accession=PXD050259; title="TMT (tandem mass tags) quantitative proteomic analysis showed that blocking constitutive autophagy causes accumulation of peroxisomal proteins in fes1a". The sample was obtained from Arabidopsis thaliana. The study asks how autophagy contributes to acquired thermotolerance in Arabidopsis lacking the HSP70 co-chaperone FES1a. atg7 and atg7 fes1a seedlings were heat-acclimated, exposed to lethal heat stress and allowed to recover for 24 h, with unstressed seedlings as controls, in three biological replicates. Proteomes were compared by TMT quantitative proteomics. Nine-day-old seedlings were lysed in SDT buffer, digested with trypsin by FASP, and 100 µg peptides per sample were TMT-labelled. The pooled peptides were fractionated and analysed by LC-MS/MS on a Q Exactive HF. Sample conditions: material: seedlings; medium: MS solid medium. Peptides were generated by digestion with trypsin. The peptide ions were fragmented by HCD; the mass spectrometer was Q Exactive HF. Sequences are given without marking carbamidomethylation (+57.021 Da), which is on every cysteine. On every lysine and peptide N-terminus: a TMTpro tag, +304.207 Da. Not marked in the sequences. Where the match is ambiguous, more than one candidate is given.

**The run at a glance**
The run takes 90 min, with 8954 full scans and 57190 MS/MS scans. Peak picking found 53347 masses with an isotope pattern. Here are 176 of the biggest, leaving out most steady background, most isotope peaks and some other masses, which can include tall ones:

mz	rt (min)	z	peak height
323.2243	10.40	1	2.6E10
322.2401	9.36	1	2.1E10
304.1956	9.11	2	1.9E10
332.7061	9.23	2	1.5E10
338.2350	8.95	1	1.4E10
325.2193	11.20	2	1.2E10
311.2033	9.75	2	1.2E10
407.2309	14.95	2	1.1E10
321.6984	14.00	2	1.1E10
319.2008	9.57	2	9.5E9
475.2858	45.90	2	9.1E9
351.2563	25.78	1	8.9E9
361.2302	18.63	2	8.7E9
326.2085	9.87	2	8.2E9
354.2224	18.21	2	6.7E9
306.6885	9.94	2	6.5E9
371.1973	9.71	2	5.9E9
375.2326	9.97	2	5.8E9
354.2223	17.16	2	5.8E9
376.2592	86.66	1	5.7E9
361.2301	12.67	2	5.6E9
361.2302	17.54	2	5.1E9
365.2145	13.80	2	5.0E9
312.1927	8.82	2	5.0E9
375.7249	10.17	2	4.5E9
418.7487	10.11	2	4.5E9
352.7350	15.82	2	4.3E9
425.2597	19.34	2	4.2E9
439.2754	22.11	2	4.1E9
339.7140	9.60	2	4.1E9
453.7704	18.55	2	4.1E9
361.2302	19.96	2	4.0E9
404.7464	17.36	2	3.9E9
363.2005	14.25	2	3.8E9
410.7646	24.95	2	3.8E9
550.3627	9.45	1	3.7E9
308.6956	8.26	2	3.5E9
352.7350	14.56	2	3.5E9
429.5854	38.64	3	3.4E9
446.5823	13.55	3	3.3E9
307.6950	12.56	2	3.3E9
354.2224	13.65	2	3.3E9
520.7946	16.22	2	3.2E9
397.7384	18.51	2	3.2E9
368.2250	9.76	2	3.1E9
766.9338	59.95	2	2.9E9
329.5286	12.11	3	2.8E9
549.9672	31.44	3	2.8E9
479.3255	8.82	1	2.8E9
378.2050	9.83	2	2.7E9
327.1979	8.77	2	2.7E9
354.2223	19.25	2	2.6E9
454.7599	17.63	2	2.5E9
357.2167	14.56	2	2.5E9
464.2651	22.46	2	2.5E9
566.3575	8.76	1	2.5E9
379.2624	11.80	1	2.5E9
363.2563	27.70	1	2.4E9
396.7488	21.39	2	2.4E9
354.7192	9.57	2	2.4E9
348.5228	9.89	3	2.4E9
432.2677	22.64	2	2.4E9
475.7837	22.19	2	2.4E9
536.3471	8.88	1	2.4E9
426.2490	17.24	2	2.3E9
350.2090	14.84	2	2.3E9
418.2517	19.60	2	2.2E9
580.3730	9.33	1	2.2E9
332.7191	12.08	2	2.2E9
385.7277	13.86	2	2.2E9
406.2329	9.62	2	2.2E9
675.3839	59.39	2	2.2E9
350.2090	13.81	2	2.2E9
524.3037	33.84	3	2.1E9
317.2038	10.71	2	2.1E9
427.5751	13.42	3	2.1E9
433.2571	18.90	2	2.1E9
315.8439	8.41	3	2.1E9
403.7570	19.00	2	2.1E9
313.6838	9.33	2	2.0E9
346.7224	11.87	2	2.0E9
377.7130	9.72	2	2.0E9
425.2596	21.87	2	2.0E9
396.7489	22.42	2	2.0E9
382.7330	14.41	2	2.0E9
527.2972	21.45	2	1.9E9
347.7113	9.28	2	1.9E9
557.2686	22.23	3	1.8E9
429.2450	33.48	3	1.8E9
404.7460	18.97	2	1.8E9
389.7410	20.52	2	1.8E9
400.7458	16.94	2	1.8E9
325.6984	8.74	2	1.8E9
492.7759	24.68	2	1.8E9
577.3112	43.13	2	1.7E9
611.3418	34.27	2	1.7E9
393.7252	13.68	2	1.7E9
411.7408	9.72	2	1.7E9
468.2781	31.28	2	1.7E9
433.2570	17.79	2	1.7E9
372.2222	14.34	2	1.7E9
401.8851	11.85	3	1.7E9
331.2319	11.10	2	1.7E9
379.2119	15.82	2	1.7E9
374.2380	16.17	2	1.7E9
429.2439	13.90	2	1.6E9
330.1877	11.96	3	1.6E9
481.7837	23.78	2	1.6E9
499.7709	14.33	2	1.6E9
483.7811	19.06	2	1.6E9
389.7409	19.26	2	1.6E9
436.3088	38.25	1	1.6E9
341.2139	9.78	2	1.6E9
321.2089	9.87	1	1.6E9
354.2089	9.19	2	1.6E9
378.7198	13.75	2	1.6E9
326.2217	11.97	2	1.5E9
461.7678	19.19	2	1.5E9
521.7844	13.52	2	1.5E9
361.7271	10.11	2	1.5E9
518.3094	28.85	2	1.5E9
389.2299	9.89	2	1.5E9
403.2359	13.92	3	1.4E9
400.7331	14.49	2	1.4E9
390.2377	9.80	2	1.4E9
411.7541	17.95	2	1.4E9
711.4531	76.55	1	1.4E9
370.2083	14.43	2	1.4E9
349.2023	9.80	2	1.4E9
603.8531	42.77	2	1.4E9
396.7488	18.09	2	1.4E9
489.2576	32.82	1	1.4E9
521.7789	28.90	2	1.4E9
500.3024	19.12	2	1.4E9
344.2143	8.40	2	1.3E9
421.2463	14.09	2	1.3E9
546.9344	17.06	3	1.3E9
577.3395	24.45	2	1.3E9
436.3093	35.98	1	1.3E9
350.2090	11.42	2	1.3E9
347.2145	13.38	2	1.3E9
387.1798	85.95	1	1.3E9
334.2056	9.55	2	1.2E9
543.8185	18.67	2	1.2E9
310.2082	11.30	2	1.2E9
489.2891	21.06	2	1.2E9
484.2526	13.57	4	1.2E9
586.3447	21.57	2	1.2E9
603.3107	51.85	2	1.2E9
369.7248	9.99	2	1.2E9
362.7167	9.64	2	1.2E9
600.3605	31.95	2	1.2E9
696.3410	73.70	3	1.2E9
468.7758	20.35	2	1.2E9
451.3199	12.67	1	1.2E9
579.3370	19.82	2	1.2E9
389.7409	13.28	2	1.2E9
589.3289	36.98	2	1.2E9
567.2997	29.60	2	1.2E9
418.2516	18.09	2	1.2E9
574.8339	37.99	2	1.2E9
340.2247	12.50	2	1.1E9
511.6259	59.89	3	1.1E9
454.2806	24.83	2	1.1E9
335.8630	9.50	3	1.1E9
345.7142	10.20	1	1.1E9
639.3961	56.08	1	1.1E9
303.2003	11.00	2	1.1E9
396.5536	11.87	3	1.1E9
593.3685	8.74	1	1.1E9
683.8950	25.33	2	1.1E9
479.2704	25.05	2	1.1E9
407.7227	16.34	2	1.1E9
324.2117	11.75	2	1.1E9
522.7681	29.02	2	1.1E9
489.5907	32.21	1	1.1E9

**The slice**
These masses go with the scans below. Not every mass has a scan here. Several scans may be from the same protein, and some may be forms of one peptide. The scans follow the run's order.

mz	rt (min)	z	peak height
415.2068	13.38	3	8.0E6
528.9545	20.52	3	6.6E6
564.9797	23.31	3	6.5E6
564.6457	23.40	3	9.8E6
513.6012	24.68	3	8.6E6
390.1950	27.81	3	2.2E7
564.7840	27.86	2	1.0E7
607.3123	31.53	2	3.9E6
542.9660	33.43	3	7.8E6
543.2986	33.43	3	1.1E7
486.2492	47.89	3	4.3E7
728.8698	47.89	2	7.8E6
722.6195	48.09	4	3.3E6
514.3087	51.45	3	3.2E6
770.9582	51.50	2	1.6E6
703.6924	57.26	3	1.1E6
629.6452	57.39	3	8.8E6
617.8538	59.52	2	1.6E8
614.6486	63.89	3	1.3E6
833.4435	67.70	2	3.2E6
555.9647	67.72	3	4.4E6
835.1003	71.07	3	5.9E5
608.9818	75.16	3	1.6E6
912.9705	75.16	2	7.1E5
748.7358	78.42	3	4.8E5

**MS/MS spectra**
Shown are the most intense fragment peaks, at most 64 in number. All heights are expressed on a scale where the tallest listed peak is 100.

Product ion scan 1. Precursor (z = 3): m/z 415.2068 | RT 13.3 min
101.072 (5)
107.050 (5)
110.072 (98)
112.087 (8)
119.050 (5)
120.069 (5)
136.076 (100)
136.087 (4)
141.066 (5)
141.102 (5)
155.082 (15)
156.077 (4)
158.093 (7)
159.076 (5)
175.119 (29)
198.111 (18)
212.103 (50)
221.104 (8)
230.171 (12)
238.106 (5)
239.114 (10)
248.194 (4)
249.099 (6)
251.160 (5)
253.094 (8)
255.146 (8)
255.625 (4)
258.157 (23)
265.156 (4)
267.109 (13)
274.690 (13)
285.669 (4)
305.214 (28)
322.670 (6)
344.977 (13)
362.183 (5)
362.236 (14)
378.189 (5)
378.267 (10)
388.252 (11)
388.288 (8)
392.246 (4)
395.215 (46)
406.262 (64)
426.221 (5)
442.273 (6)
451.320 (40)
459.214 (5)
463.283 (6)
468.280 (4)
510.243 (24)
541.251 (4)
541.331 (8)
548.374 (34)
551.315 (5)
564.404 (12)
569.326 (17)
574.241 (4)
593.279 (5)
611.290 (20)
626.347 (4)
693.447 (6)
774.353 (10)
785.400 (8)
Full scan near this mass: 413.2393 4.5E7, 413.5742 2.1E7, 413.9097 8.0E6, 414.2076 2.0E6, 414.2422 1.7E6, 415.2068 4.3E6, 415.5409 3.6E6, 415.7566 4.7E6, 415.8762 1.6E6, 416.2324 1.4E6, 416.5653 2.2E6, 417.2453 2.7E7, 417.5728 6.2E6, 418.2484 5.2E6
Assignments: 175.119 = y1, 459.214 = y3, 574.241 = y4, 406.262 = b1, 569.326 = b2, 785.400 = b4, 158.093 = y1-NH3, 258.157 = y2-CH4SO, 395.215 = y3-CH4SO, 510.243 = y4-CH4SO, 611.290 = y5-CH4SO, 774.353 = y6-CH4SO, 551.315 = b2-H2O, 378.267 = a1, 541.331 = a2, 110.072 = imm. H, 112.087 = imm. R-NH3, 136.076 = imm. Y, 305.214 = whole tag
Potential peptides: {"TYTDHM(+15.99)R": "high, 99%"}

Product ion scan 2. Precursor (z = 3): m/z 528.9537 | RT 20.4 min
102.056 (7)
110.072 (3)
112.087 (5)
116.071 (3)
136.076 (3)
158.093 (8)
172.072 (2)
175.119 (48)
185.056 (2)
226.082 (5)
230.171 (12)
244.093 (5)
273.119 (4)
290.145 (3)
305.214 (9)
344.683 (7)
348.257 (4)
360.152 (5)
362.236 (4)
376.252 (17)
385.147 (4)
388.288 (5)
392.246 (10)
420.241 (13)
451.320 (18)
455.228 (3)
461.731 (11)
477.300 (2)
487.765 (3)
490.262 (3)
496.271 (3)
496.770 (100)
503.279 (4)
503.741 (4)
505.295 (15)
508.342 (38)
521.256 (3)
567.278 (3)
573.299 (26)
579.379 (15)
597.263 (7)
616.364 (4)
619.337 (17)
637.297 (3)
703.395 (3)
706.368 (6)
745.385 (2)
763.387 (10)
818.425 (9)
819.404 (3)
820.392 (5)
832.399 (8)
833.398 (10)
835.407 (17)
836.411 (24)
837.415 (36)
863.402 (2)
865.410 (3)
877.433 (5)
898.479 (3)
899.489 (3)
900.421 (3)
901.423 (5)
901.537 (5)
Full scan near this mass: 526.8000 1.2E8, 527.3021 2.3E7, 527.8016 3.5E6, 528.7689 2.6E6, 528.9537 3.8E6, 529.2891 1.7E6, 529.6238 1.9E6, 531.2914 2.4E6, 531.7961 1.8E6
Assignments: 451.320 = y1, 508.342 = y2, 579.379 = y3, 376.252 = b1, 505.295 = b2, 619.337 = b3, 706.368 = b4, 763.387 = b5, 877.433 = b6, 745.385 = b5-H2O, 348.257 = a1, 477.300 = a2, 102.056 = imm. E, 305.214 = whole tag
Potential peptides: {"AENSGNEAGK": "high, 99%"}

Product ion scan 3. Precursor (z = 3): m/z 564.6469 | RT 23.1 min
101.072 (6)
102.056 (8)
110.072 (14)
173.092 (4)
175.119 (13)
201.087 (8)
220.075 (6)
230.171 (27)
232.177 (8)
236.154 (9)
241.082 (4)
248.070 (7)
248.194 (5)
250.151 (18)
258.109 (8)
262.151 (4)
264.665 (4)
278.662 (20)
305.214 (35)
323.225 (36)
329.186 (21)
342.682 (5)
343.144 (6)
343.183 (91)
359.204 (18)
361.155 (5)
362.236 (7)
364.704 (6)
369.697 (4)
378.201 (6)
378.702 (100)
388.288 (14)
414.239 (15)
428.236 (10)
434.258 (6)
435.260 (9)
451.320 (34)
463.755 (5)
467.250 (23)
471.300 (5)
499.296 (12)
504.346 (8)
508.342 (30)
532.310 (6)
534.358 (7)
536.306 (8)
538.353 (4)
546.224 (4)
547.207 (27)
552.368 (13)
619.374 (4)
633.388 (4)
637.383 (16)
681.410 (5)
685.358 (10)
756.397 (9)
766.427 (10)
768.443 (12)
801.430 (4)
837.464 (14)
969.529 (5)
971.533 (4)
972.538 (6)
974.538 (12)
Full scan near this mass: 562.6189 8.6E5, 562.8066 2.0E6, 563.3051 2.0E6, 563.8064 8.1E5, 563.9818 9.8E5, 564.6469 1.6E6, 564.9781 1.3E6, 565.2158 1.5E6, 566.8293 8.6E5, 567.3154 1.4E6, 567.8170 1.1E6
Assignments: 451.320 = y1, 508.342 = y2, 637.383 = y3, 766.427 = y4, 837.464 = y5, 362.236 = b1, 499.296 = b2, 250.151 = b2++, 278.662 = b3++, 685.358 = b4, 343.183 = b4++, 756.397 = b5, 378.702 = b5++, 428.236 = b6++, 463.755 = b7++, 619.374 = y3-H2O, 369.697 = b5-H2O++, 471.300 = a2, 173.092 = EA-CO internal, 201.087 = EA internal, 258.109 = GEA internal, 102.056 = imm. E, 110.072 = imm. H, 305.214 = whole tag
Potential peptides: {"GHGEAVAEEGK": "high, 99%"}

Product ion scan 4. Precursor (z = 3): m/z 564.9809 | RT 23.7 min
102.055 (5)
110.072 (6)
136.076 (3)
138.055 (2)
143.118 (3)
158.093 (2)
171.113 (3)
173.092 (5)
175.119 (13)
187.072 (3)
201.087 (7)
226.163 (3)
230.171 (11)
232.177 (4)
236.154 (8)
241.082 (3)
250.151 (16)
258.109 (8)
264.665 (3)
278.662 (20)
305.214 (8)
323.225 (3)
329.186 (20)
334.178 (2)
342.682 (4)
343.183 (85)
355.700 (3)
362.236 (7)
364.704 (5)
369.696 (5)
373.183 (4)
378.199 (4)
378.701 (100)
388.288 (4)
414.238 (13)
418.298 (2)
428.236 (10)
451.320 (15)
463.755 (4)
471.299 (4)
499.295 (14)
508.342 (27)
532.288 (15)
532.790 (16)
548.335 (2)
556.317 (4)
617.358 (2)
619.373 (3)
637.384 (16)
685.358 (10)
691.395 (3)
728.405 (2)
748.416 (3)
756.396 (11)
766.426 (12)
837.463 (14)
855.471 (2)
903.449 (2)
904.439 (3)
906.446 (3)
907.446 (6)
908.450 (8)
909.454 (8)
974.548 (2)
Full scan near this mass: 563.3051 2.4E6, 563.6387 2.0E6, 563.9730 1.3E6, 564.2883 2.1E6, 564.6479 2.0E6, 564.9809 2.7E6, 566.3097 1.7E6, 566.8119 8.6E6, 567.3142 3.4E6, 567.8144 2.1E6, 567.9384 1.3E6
Assignments: 451.320 = y1, 226.163 = y1++, 508.342 = y2, 637.384 = y3, 766.426 = y4, 837.463 = y5, 362.236 = b1, 499.295 = b2, 250.151 = b2++, 556.317 = b3, 278.662 = b3++, 685.358 = b4, 343.183 = b4++, 756.396 = b5, 378.701 = b5++, 855.471 = b6, 428.236 = b6++, 463.755 = b7++, 619.373 = y3-H2O, 748.416 = y4-H2O, 334.178 = b4-H2O++, 369.696 = b5-H2O++, 471.299 = a2, 728.405 = a5, 143.118 = AV-CO internal, 171.113 = AV internal, 173.092 = EA-CO internal, 187.072 = GE internal, 201.087 = EA internal, 258.109 = GEA internal, 102.055 = imm. E, 110.072 = imm. H, 305.214 = whole tag
Potential peptides: {"GHGEAVAEEGK isolated at M+1": "high, 99%"}

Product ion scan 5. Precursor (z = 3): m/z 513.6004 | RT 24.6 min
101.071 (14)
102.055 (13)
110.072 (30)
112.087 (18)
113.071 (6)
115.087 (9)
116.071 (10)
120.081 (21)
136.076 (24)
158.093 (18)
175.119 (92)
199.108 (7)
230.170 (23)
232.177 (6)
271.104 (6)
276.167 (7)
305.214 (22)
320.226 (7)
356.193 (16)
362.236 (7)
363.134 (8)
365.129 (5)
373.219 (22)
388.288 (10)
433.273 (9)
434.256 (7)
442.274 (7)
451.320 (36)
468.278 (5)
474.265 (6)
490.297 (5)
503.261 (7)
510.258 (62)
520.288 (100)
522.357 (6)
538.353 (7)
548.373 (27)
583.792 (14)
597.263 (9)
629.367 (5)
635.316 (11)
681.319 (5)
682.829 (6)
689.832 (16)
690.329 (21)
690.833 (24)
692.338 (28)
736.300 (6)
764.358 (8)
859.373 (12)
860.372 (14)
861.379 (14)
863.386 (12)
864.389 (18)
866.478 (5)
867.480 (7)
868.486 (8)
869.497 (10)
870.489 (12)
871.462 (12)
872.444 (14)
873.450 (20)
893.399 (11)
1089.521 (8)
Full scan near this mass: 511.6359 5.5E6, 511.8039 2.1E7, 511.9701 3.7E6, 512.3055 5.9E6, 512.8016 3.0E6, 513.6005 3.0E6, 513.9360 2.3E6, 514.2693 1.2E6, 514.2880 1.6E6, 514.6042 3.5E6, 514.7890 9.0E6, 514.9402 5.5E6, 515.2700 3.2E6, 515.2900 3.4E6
Assignments: 175.119 = y1, 276.167 = y2, 373.219 = y3, 520.288 = y4, 635.316 = y5, 764.358 = y6, 893.399 = y7, 433.273 = b1, 490.297 = b2, 510.258 = b6++, 583.792 = b7++, 158.093 = y1-NH3, 356.193 = y3-NH3, 503.261 = y4-NH3, 629.367 = b3-NH3, 199.108 = PT internal, 101.071 = imm. Q, 102.055 = imm. E, 112.087 = imm. R-NH3, 120.081 = imm. F, 305.214 = whole tag
Potential peptides: {"QGREEDFPTR": "high, 99%"}

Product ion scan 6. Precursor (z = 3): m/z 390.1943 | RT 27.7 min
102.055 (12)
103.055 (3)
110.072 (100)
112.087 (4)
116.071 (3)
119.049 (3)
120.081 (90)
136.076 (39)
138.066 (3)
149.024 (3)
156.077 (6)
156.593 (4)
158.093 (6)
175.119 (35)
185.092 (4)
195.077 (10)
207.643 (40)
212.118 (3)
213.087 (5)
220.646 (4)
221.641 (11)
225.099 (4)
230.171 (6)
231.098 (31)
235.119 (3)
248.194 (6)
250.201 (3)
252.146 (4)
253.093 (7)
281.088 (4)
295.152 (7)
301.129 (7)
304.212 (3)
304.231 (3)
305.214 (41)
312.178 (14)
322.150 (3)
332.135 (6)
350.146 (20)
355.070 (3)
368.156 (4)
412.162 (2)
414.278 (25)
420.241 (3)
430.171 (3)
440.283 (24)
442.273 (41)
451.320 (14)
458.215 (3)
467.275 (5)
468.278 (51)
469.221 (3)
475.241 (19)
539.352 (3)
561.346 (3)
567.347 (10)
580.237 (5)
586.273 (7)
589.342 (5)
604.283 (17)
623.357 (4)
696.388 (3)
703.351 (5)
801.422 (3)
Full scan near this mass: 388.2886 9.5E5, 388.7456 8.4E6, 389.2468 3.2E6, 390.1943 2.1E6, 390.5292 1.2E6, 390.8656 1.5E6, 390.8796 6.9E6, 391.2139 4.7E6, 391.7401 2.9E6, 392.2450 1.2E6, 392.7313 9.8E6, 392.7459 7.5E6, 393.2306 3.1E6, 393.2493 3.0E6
Assignments: 231.098 = y2, 368.156 = y3, 580.237 = y5, 442.273 = b1, 221.641 = b1++, 589.342 = b2, 801.422 = b4, 213.087 = y2-H2O, 350.146 = y3-H2O, 414.278 = a1, 561.346 = a2, 225.099 = DH-CO internal, 235.119 = HP internal, 253.093 = DH internal, 110.072 = imm. H, 120.081 = imm. F, 305.214 = whole tag
Potential peptides: {"HFPDHPD": "fairly high, 85%"}

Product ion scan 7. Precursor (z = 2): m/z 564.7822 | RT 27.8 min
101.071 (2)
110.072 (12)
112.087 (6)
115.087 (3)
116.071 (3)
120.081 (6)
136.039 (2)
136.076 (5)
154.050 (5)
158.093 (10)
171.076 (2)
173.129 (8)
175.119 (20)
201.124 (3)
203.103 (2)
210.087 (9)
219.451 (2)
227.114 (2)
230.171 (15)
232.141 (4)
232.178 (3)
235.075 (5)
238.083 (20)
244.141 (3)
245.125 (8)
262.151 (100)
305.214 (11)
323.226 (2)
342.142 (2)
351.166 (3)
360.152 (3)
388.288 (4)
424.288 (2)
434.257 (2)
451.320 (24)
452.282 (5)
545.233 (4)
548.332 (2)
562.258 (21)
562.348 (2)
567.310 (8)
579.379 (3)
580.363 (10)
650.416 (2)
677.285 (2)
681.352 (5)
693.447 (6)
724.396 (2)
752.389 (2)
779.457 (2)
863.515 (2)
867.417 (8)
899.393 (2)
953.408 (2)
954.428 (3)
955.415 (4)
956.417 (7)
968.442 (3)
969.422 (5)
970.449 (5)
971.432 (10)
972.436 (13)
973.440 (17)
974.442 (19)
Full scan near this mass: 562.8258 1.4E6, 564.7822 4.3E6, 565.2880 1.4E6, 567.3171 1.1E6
Assignments: 175.119 = y1, 262.151 = y2, 562.258 = y5, 677.285 = y6, 452.282 = b1, 567.310 = b2, 681.352 = b3, 752.389 = b4, 867.417 = b5, 158.093 = y1-NH3, 244.141 = y2-H2O, 245.125 = y2-NH3, 360.152 = y3-NH3, 545.233 = y5-NH3, 424.288 = a1, 724.396 = a4, 112.087 = imm. R-NH3, 120.081 = imm. F, 305.214 = whole tag
Potential peptides: {"FDNADSR": "high, 99%"}

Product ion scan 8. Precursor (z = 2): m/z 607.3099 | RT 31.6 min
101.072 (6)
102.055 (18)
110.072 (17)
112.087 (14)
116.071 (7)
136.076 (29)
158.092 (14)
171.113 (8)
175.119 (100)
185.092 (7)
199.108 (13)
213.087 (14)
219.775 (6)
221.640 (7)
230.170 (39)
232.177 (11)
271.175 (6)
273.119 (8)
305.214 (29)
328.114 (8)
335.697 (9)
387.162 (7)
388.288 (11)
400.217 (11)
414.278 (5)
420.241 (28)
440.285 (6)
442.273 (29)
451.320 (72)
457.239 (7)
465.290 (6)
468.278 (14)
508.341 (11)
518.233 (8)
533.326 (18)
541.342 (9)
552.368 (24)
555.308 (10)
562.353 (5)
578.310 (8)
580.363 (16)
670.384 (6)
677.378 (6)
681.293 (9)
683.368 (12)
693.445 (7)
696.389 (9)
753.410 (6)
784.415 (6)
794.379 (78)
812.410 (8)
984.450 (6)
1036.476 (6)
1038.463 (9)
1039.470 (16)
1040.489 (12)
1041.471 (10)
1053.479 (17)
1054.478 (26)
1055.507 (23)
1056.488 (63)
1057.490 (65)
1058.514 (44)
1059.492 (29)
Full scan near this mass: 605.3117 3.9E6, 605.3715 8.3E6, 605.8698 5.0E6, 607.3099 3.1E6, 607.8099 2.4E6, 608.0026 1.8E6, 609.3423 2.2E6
Assignments: 175.119 = y1, 518.233 = y5, 681.293 = y6, 794.379 = y7, 420.241 = b1, 533.326 = b2, 696.389 = b3, 753.410 = b4, 158.092 = y1-NH3, 273.119 = y2-NH3, 387.162 = y3-NH3, 112.087 = imm. R-NH3, 136.076 = imm. Y, 305.214 = whole tag
Potential peptides: {"DLYGGNDR": "high, 99%"}

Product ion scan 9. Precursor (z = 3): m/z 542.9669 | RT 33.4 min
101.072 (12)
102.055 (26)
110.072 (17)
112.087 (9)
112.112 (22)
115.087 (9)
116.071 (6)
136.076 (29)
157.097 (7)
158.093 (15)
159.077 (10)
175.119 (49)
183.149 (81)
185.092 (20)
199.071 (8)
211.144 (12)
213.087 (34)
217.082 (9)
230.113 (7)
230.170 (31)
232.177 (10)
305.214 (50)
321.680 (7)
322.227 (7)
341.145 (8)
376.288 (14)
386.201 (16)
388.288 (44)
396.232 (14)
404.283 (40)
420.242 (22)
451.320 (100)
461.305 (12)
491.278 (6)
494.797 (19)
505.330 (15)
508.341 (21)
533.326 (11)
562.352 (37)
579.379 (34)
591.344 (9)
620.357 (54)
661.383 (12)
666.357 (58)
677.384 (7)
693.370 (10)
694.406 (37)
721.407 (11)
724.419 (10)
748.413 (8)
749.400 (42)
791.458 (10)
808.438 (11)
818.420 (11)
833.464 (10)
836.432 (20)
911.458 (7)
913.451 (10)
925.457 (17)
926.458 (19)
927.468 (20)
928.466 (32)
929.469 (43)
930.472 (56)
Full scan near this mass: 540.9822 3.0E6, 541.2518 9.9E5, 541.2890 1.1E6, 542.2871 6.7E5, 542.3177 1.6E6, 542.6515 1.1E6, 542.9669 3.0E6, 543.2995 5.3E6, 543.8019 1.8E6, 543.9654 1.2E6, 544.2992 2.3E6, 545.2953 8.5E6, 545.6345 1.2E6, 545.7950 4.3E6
Assignments: 451.320 = y1, 579.379 = y2, 694.406 = y3, 791.458 = y4, 396.232 = y4++, 404.283 = b1, 505.330 = b2, 620.357 = b3, 749.400 = b4, 836.432 = b5, 562.352 = y2-NH3, 677.384 = y3-NH3, 818.420 = b5-H2O, 376.288 = a1, 721.407 = a4, 808.438 = a5, 341.145 = PDQ internal, 101.072 = imm. Q, 102.055 = imm. E, 305.214 = whole tag
Potential peptides: {"VTDESPDQK": "high, 99%"}

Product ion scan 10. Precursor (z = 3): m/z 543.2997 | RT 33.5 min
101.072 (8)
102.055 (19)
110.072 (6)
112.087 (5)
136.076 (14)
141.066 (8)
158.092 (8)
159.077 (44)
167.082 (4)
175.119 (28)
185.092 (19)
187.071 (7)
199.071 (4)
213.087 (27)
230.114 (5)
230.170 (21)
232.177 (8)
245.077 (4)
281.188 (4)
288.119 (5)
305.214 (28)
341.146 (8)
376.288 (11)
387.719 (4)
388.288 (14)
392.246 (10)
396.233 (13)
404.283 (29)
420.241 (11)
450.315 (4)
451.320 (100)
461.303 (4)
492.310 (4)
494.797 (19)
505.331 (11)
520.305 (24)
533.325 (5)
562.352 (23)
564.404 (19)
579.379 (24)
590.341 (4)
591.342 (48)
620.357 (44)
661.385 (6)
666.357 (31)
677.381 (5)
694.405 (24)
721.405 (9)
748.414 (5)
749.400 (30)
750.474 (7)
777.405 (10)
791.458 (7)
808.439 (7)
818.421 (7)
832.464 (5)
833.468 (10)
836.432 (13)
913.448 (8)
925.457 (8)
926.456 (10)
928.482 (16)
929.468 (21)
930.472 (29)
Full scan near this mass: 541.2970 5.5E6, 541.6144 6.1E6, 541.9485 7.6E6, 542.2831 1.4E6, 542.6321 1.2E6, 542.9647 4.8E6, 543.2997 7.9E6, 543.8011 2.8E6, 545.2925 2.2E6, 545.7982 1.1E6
Assignments: 451.320 = y1, 579.379 = y2, 694.405 = y3, 791.458 = y4, 396.233 = y4++, 404.283 = b1, 505.331 = b2, 620.357 = b3, 749.400 = b4, 836.432 = b5, 562.352 = y2-NH3, 677.381 = y3-NH3, 387.719 = y4-NH3++, 818.421 = b5-H2O, 376.288 = a1, 721.405 = a4, 808.439 = a5, 341.146 = PDQ internal, 101.072 = imm. Q, 102.055 = imm. E, 305.214 = whole tag
Potential peptides: {"VTDESPDQK isolated at M+1": "high, 99%"}

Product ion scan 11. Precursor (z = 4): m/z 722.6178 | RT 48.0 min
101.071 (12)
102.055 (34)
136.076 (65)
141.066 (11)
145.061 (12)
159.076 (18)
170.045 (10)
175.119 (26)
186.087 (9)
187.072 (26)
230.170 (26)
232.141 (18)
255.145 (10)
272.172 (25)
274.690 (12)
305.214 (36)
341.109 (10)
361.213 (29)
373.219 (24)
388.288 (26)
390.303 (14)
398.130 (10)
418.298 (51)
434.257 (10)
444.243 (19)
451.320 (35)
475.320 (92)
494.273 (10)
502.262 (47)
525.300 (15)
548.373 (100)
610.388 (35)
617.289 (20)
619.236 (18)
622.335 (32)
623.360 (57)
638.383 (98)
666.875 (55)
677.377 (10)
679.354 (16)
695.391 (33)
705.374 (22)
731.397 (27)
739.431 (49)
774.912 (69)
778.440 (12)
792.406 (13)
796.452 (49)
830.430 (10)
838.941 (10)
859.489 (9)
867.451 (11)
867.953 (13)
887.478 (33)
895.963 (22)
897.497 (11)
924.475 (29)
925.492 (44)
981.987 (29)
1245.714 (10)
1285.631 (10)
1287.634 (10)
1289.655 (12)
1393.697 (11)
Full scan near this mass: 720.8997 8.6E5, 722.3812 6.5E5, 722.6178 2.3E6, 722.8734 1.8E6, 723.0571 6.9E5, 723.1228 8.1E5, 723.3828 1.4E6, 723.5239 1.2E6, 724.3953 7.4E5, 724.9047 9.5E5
Assignments: 175.119 = y1, 272.172 = y2, 373.219 = y3, 502.262 = y4, 617.289 = y5, 525.300 = y6++, 1245.714 = y8, 623.360 = y8++, 666.875 = y9++, 731.397 = y10++, 774.912 = y11++, 838.941 = y12++, 867.451 = y13++, 895.963 = y14++, 924.475 = y15++, 981.987 = y16++, 418.298 = b1, 475.320 = b2, 638.383 = b3, 739.431 = b4, 796.452 = b5, 925.492 = b6, 255.145 = y2-NH3, 830.430 = y12-NH3++, 778.440 = b5-H2O, 390.303 = a1, 610.388 = a3, 897.497 = a6, 141.066 = TG-H2O internal, 159.076 = TG internal, 186.087 = GQ internal, 187.072 = GE internal, 677.377 = KDE internal, 101.071 = imm. Q, 102.055 = imm. E, 136.076 = imm. Y, 305.214 = whole tag, 867.953 = y13++ isotope
Potential peptides: {"LGYTGEN(+0.98)GGGQSESPVKDETPR": "fairly high, 90%"}

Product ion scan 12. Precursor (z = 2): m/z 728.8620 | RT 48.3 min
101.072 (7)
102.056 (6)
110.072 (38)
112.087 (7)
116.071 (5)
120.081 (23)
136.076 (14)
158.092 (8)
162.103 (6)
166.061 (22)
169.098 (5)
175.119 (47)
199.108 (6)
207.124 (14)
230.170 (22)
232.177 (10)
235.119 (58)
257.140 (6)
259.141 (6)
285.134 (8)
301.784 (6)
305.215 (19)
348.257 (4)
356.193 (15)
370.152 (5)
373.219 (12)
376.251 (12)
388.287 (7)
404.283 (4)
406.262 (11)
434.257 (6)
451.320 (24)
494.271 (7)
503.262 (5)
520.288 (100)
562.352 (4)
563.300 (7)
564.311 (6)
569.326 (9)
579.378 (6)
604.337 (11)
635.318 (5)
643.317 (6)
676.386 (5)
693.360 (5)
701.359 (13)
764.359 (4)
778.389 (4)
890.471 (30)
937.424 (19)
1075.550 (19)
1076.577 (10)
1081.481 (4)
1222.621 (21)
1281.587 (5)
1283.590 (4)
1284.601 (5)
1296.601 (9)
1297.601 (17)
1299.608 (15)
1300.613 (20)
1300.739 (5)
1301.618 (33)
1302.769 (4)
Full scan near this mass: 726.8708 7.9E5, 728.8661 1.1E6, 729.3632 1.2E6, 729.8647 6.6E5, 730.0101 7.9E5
Assignments: 175.119 = y1, 373.219 = y3, 520.288 = y4, 635.318 = y5, 764.359 = y6, 376.251 = b1, 564.311 = b3, 693.360 = b4, 937.424 = b6, 158.092 = y1-NH3, 259.141 = y2-NH3, 356.193 = y3-NH3, 503.262 = y4-NH3, 348.257 = a1, 102.056 = imm. E, 112.087 = imm. R-NH3, 120.081 = imm. F, 305.215 = whole tag
Potential peptides: {"AGMEEDFPTR": "fairly high, 90%"}

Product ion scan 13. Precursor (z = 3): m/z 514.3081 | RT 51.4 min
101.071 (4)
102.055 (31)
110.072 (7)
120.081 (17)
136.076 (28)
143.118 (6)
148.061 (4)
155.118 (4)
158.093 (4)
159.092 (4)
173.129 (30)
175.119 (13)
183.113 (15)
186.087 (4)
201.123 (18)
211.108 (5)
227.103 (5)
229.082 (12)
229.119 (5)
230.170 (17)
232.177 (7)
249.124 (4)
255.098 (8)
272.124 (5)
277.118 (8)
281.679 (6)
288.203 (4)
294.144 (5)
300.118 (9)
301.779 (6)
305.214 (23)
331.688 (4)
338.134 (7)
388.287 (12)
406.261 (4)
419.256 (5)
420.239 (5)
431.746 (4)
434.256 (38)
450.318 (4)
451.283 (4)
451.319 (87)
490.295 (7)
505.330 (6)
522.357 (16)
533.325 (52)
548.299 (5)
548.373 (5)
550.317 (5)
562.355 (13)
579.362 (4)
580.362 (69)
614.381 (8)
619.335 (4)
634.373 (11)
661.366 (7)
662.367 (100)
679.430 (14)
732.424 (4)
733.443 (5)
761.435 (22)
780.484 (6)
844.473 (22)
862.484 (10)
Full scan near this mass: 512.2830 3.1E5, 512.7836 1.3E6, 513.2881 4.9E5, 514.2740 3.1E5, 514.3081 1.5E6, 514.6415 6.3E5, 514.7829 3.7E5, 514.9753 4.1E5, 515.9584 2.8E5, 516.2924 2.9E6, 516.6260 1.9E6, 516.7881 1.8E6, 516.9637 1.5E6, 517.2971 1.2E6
Assignments: 451.319 = y1, 580.362 = y2, 679.430 = y3, 780.484 = y4, 434.256 = b1, 533.325 = b2, 662.367 = b3, 761.435 = b4, 862.484 = b5, 562.355 = y2-H2O, 281.679 = y2-H2O++, 844.473 = b5-H2O, 406.261 = a1, 505.330 = a2, 634.373 = a3, 733.443 = a4, 173.129 = VT-CO internal, 183.113 = VT-H2O internal, 201.123 = VT internal, 211.108 = VE-H2O internal, 229.119 = VE internal, 102.055 = imm. E, 305.214 = whole tag
Potential peptides: {"EVEVTVEK": "high, 98%"}

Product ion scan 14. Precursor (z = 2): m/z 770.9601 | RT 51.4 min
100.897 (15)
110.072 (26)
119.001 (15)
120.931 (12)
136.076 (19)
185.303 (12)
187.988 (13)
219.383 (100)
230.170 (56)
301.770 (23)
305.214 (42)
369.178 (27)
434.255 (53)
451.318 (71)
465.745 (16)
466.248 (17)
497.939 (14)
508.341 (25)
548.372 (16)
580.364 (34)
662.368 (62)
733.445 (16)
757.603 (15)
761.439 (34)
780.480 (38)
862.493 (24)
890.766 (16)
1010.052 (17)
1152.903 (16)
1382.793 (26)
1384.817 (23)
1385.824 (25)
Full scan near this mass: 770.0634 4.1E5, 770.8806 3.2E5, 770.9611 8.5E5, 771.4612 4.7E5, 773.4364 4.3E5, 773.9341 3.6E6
The same neutral mass as scan 13, in a different charge state and at about the same time. The peaks in common include scan 13's b1, b3, b4, b5, y1, y2 and y4.
Assignments: 451.318 = y1, 580.364 = y2, 780.480 = y4, 434.255 = b1, 662.368 = b3, 761.439 = b4, 862.493 = b5, 733.445 = a4, 305.214 = whole tag
Potential peptides: {"EVEVTVEK": "fairly high, 90%"}

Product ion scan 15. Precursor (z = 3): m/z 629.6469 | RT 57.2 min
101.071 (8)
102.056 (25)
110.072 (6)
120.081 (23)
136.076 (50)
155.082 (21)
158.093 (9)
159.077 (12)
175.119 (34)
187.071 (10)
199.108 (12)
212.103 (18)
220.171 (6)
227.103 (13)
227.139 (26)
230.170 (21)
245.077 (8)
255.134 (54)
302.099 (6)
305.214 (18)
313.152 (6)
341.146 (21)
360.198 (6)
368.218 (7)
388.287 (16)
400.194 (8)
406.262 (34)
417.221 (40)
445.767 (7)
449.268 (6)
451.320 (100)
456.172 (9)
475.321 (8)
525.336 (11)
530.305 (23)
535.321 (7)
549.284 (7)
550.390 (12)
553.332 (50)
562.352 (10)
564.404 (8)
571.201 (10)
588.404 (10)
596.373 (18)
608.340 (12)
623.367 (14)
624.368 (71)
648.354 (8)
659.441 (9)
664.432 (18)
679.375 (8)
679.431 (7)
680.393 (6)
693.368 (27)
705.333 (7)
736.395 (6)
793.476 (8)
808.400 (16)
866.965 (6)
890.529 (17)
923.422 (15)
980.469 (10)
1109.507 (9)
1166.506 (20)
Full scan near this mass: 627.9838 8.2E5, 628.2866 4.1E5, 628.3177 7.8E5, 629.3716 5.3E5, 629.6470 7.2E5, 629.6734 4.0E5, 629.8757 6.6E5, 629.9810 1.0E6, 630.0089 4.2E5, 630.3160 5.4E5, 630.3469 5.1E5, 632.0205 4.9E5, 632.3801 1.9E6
Assignments: 175.119 = y1, 360.198 = y3, 417.221 = y4, 530.305 = y5, 693.368 = y6, 808.400 = y7, 923.422 = y8, 1166.506 = y11, 406.262 = b1, 553.332 = b2, 624.368 = b3, 158.093 = y1-NH3, 400.194 = y4-NH3, 535.321 = b2-H2O, 525.336 = a2, 596.373 = a3, 155.082 = PG internal, 159.077 = GE-CO internal, 187.071 = GE internal, 212.103 = PGG internal, 245.077 = ED internal, 302.099 = GED internal, 341.146 = PGGE internal, 456.172 = PGGED internal, 571.201 = PGGEDD internal, 101.071 = imm. Q, 102.056 = imm. E, 120.081 = imm. F, 136.076 = imm. Y, 305.214 = whole tag
Potential peptides: {"TFAPGGEDDYLGGQR": "high, 99%"}
Another precursor seems to contribute: TAMAGEDVEDIK/3 at m/z 629.67, with 451.320 = y1, 564.404 = y2, 608.340 = b3, 679.375 = b4, 679.431 = y3, 736.395 = b5, 980.469 = b7

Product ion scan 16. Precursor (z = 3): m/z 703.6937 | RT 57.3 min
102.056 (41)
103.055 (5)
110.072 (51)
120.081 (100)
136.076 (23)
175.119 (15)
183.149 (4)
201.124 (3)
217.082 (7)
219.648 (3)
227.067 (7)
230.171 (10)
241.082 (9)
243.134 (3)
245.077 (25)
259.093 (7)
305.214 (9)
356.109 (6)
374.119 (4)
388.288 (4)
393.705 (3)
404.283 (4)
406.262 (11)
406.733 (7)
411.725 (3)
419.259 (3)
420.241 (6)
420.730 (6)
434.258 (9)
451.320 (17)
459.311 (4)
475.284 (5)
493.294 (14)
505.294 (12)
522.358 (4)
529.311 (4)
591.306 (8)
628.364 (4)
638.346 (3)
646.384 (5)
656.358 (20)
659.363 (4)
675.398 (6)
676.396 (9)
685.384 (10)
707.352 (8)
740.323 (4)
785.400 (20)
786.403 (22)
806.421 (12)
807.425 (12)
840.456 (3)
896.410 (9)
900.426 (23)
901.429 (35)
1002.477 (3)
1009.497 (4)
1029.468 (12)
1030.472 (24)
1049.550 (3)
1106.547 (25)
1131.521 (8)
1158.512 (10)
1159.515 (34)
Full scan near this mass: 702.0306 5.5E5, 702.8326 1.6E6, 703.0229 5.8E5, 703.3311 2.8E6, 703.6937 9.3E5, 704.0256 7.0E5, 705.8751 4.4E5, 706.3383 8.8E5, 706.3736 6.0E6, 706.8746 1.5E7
Assignments: 175.119 = y1, 740.323 = y6, 896.410 = y8, 1009.497 = y9, 1106.547 = y10, 434.258 = b1, 505.294 = b2, 840.456 = b5, 420.730 = b5++, 411.725 = b5-H2O++, 406.262 = a1, 102.056 = imm. E, 110.072 = imm. H, 120.081 = imm. F, 136.076 = imm. Y, 305.214 = whole tag
Potential peptides: {"EAPTHYPLGVSEFSDR": "medium, 75%"}

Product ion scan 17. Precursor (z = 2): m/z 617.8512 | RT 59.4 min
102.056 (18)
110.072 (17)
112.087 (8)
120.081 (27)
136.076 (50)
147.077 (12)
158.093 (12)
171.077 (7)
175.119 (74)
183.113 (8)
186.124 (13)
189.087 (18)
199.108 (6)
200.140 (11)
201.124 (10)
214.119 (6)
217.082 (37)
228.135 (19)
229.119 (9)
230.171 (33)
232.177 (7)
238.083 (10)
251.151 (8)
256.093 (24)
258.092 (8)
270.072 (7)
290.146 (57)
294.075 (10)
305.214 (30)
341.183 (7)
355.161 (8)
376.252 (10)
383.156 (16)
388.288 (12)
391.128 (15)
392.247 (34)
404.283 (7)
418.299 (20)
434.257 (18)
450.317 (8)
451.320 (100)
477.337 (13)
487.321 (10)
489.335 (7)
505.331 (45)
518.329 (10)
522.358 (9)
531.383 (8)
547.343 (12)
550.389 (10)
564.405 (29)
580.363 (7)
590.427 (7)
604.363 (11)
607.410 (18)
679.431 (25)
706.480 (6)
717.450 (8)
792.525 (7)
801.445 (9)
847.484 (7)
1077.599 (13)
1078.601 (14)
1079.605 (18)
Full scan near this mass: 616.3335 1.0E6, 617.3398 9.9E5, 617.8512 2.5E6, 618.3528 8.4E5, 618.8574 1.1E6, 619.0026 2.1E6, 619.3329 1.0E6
Assignments: 175.119 = y1, 290.146 = y2, 801.445 = y7, 434.257 = b1, 547.343 = b2, 604.363 = b3, 717.450 = b4, 158.093 = y1-NH3, 102.056 = imm. E, 112.087 = imm. R-NH3, 305.214 = whole tag
Potential peptides: {"ELGLIDDR": "medium, 80%"}

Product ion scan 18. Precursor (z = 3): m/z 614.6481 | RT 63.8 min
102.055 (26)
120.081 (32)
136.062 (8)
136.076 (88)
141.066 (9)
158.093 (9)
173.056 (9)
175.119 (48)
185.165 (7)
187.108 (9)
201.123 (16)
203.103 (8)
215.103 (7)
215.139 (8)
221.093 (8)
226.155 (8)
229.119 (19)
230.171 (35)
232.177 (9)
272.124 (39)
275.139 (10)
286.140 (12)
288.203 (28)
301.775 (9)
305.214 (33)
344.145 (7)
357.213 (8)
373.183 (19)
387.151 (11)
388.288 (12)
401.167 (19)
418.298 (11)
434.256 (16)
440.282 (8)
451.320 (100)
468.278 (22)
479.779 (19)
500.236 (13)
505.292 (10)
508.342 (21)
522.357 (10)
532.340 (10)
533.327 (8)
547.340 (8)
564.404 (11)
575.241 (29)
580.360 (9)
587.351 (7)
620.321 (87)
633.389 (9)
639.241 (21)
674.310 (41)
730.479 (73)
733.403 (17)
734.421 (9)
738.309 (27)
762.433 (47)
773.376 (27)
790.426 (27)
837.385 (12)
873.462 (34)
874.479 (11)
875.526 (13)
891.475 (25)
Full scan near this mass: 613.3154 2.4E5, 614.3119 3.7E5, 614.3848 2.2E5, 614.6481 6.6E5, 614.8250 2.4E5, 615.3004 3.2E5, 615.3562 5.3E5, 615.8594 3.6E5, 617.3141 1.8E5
Assignments: 175.119 = y1, 639.241 = y5, 738.309 = y6, 837.385 = y7, 434.256 = b1, 505.292 = b2, 620.321 = b3, 733.403 = b4, 790.426 = b5, 891.475 = b6, 158.093 = y1-NH3, 373.183 = y3-CH4SO, 575.241 = y5-CH4SO, 674.310 = y6-CH4SO, 773.376 = y7-CH4SO, 873.462 = b6-H2O, 762.433 = a5, 286.140 = DLG internal, 102.055 = imm. E, 305.214 = whole tag
Potential peptides: {"EADLGTLVVSDM(+15.99)DR isolated at M+1": "high, 99%"}

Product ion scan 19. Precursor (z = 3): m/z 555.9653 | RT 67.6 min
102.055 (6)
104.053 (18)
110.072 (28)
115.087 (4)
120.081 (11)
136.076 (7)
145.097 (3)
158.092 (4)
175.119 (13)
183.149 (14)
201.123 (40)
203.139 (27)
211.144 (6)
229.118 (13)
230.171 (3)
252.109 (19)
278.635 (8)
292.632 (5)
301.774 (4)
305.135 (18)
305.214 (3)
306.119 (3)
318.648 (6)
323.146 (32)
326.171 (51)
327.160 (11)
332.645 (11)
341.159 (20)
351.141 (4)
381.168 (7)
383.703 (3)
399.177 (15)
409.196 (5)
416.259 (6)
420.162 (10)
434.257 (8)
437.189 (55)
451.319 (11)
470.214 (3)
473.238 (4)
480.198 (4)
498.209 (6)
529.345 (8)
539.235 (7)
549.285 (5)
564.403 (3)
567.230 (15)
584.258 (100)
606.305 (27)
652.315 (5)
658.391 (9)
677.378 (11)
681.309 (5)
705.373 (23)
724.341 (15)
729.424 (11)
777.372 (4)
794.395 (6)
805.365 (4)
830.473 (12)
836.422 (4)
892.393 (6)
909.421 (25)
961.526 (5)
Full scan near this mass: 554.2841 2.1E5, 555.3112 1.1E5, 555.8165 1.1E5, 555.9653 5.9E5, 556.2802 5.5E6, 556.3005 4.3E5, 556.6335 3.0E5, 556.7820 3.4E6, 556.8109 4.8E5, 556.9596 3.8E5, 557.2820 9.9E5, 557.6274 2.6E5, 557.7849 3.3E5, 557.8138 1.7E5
Assignments: 175.119 = y1, 416.259 = y3, 529.345 = y4, 658.391 = y5, 729.424 = y6, 830.473 = y7, 434.257 = b1, 549.285 = b2, 606.305 = b3, 705.373 = b4, 836.422 = b5, 158.092 = y1-NH3, 677.378 = a4, 102.055 = imm. E, 104.053 = imm. M, 305.214 = whole tag
Potential peptides: {"EDGVMTAELLQR": "high, 99%"}

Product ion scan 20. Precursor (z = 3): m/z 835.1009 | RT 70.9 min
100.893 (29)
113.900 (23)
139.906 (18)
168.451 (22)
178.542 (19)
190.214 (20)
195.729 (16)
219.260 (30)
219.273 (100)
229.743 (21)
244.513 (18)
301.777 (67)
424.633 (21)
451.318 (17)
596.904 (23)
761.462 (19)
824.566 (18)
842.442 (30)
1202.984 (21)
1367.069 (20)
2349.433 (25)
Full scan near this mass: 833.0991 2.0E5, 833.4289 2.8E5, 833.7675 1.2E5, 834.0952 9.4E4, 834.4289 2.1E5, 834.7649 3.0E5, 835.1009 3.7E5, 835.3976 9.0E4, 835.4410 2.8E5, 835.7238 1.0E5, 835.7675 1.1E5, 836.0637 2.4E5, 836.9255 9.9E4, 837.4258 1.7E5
Assignments: no ion series assigned
Potential peptides: unidentified

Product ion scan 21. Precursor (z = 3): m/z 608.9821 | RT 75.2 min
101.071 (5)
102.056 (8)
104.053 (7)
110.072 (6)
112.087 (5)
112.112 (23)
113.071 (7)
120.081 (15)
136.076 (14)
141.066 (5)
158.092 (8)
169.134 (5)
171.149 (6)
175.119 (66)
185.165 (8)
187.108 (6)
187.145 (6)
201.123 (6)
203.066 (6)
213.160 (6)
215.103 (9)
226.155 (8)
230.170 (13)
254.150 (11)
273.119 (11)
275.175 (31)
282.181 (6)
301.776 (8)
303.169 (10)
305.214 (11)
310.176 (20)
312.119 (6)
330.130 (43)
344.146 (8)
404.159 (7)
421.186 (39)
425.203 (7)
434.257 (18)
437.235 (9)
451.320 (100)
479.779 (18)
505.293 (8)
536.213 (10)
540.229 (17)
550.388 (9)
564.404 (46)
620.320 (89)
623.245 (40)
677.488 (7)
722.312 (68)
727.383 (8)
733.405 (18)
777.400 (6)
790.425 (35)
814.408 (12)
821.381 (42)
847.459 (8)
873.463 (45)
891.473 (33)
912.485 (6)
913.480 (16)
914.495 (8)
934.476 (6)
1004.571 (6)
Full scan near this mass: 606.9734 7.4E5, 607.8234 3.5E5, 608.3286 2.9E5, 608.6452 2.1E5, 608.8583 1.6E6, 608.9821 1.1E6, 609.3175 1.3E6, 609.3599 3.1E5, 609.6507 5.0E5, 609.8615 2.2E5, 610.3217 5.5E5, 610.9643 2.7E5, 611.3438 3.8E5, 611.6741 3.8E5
Assignments: 175.119 = y1, 421.186 = y3, 536.213 = y4, 623.245 = y5, 722.312 = y6, 821.381 = y7, 434.257 = b1, 505.293 = b2, 620.320 = b3, 733.405 = b4, 790.425 = b5, 891.473 = b6, 158.092 = y1-NH3, 273.119 = y2-NH3, 404.159 = y3-NH3, 873.463 = b6-H2O, 185.165 = LV-CO internal, 187.108 = VS internal, 203.066 = SD internal, 213.160 = LV internal, 102.056 = imm. E, 104.053 = imm. M, 112.087 = imm. R-NH3, 305.214 = whole tag
Potential peptides: {"EADLGTLVVSDMDR": "high, 99%"}

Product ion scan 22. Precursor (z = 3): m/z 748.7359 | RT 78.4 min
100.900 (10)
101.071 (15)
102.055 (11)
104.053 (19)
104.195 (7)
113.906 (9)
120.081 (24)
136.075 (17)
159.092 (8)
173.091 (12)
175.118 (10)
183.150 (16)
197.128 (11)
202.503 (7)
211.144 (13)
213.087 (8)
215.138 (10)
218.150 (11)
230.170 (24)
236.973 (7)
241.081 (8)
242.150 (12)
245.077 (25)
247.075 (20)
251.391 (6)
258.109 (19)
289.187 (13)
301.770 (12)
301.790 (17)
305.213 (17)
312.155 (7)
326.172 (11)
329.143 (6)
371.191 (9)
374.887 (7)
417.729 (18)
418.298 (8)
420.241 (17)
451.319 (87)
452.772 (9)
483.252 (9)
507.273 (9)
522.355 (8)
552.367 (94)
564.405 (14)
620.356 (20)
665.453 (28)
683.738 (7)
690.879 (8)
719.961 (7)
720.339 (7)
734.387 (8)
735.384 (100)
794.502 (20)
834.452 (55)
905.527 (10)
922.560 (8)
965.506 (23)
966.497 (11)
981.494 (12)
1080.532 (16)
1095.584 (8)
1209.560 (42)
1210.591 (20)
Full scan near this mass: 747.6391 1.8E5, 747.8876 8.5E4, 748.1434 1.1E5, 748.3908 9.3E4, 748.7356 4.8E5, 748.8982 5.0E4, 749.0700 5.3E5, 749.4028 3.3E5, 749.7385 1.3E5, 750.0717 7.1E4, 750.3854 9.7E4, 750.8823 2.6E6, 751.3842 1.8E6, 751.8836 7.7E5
Assignments: 451.319 = y1, 552.367 = y2, 665.453 = y3, 794.502 = y4, 922.560 = y5, 420.241 = b1, 507.273 = b2, 620.356 = b3, 735.384 = b4, 834.452 = b5, 1209.560 = b8, 905.527 = y5-NH3, 452.772 = y5-H2O++, 197.128 = IT-H2O internal, 215.138 = IT internal, 242.150 = IQ internal, 245.077 = DE internal, 247.075 = MD internal, 258.109 = QE internal, 371.191 = EIQ internal, 101.071 = imm. Q, 102.055 = imm. E, 104.053 = imm. M, 305.213 = whole tag
Potential peptides: {"DSIDVMDEIQEITK": "high, 99%"}

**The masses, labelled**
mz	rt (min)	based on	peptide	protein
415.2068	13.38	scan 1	TYTDHM(+15.99)R	hypothetical protein (A0A654GF01)
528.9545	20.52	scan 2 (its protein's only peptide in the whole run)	AENSGNEAGK	RPN2B (rests on one peptide)
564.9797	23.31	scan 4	GHGEAVAEEGK isolated at M+1	LTI65
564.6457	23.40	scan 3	GHGEAVAEEGK	LTI65
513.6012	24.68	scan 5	QGREEDFPTR	LTI65
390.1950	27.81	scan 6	HFPDHPD	NIT1
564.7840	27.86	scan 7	FDNADSR	tRNA uridine 5-carboxymethylaminomethyl modification enzyme C-terminal subdomain domain-containing protein (A0A178VS88)
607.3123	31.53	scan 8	DLYGGNDR	hypothetical protein (A0A654GF01)
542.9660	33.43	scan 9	VTDESPDQK	LTI65 (or a close relative)
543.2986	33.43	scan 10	VTDESPDQK isolated at M+1	LTI65 (or a close relative)
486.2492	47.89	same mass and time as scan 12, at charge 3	AGMEEDFPTR	LTI65
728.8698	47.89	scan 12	AGMEEDFPTR	LTI65
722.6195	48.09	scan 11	LGYTGEN(+0.98)GGGQSESPVKDETPR	LTI65
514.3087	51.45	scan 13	EVEVTVEK	LTI65
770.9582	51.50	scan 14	EVEVTVEK	LTI65
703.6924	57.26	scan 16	EAPTHYPLGVSEFSDR (uncertain)	LTI65, if the peptide is right
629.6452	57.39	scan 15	TFAPGGEDDYLGGQR	LTI65
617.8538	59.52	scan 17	ELGLIDDR (uncertain)	tRNA uridine 5-carboxymethylaminomethyl modification enzyme C-terminal subdomain domain-containing protein (A0A178VS88), if the peptide is right
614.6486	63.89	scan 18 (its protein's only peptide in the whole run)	EADLGTLVVSDM(+15.99)DR isolated at M+1	MSG15.9 (rests on one peptide)
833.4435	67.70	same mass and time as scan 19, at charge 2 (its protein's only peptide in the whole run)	EDGVMTAELLQR	PTAC5 (rests on one peptide)
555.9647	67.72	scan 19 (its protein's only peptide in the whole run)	EDGVMTAELLQR	PTAC5 (rests on one peptide)
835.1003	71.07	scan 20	unknown	-
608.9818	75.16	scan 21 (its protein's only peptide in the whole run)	EADLGTLVVSDMDR	MSG15.9 (rests on one peptide)
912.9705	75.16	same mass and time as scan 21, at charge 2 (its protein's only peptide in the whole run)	EADLGTLVVSDMDR	MSG15.9 (rests on one peptide)
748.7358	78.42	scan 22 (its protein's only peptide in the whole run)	DSIDVMDEIQEITK	At2g39750 (rests on one peptide)

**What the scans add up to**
- Scans 1 and 8: 2 peptides of hypothetical protein (AN1_LOCUS26742, A0A654GF01). These scans cover residues 33-40 and 136-142 of its 1270 residues.
- Scans 3, 4, 5, 9, 10, 11, 12, 13, 14 and 15: 7 peptides of Low-temperature-induced 65 kDa protein (LTI65, Q04980). These scans cover residues 205-219, 277-285, 288-297, 323-332, 408-429, 526-533 and 544-554 of its 619 residues. 1 of the peptides could also come from a close relative. Scan 16 may belong here too.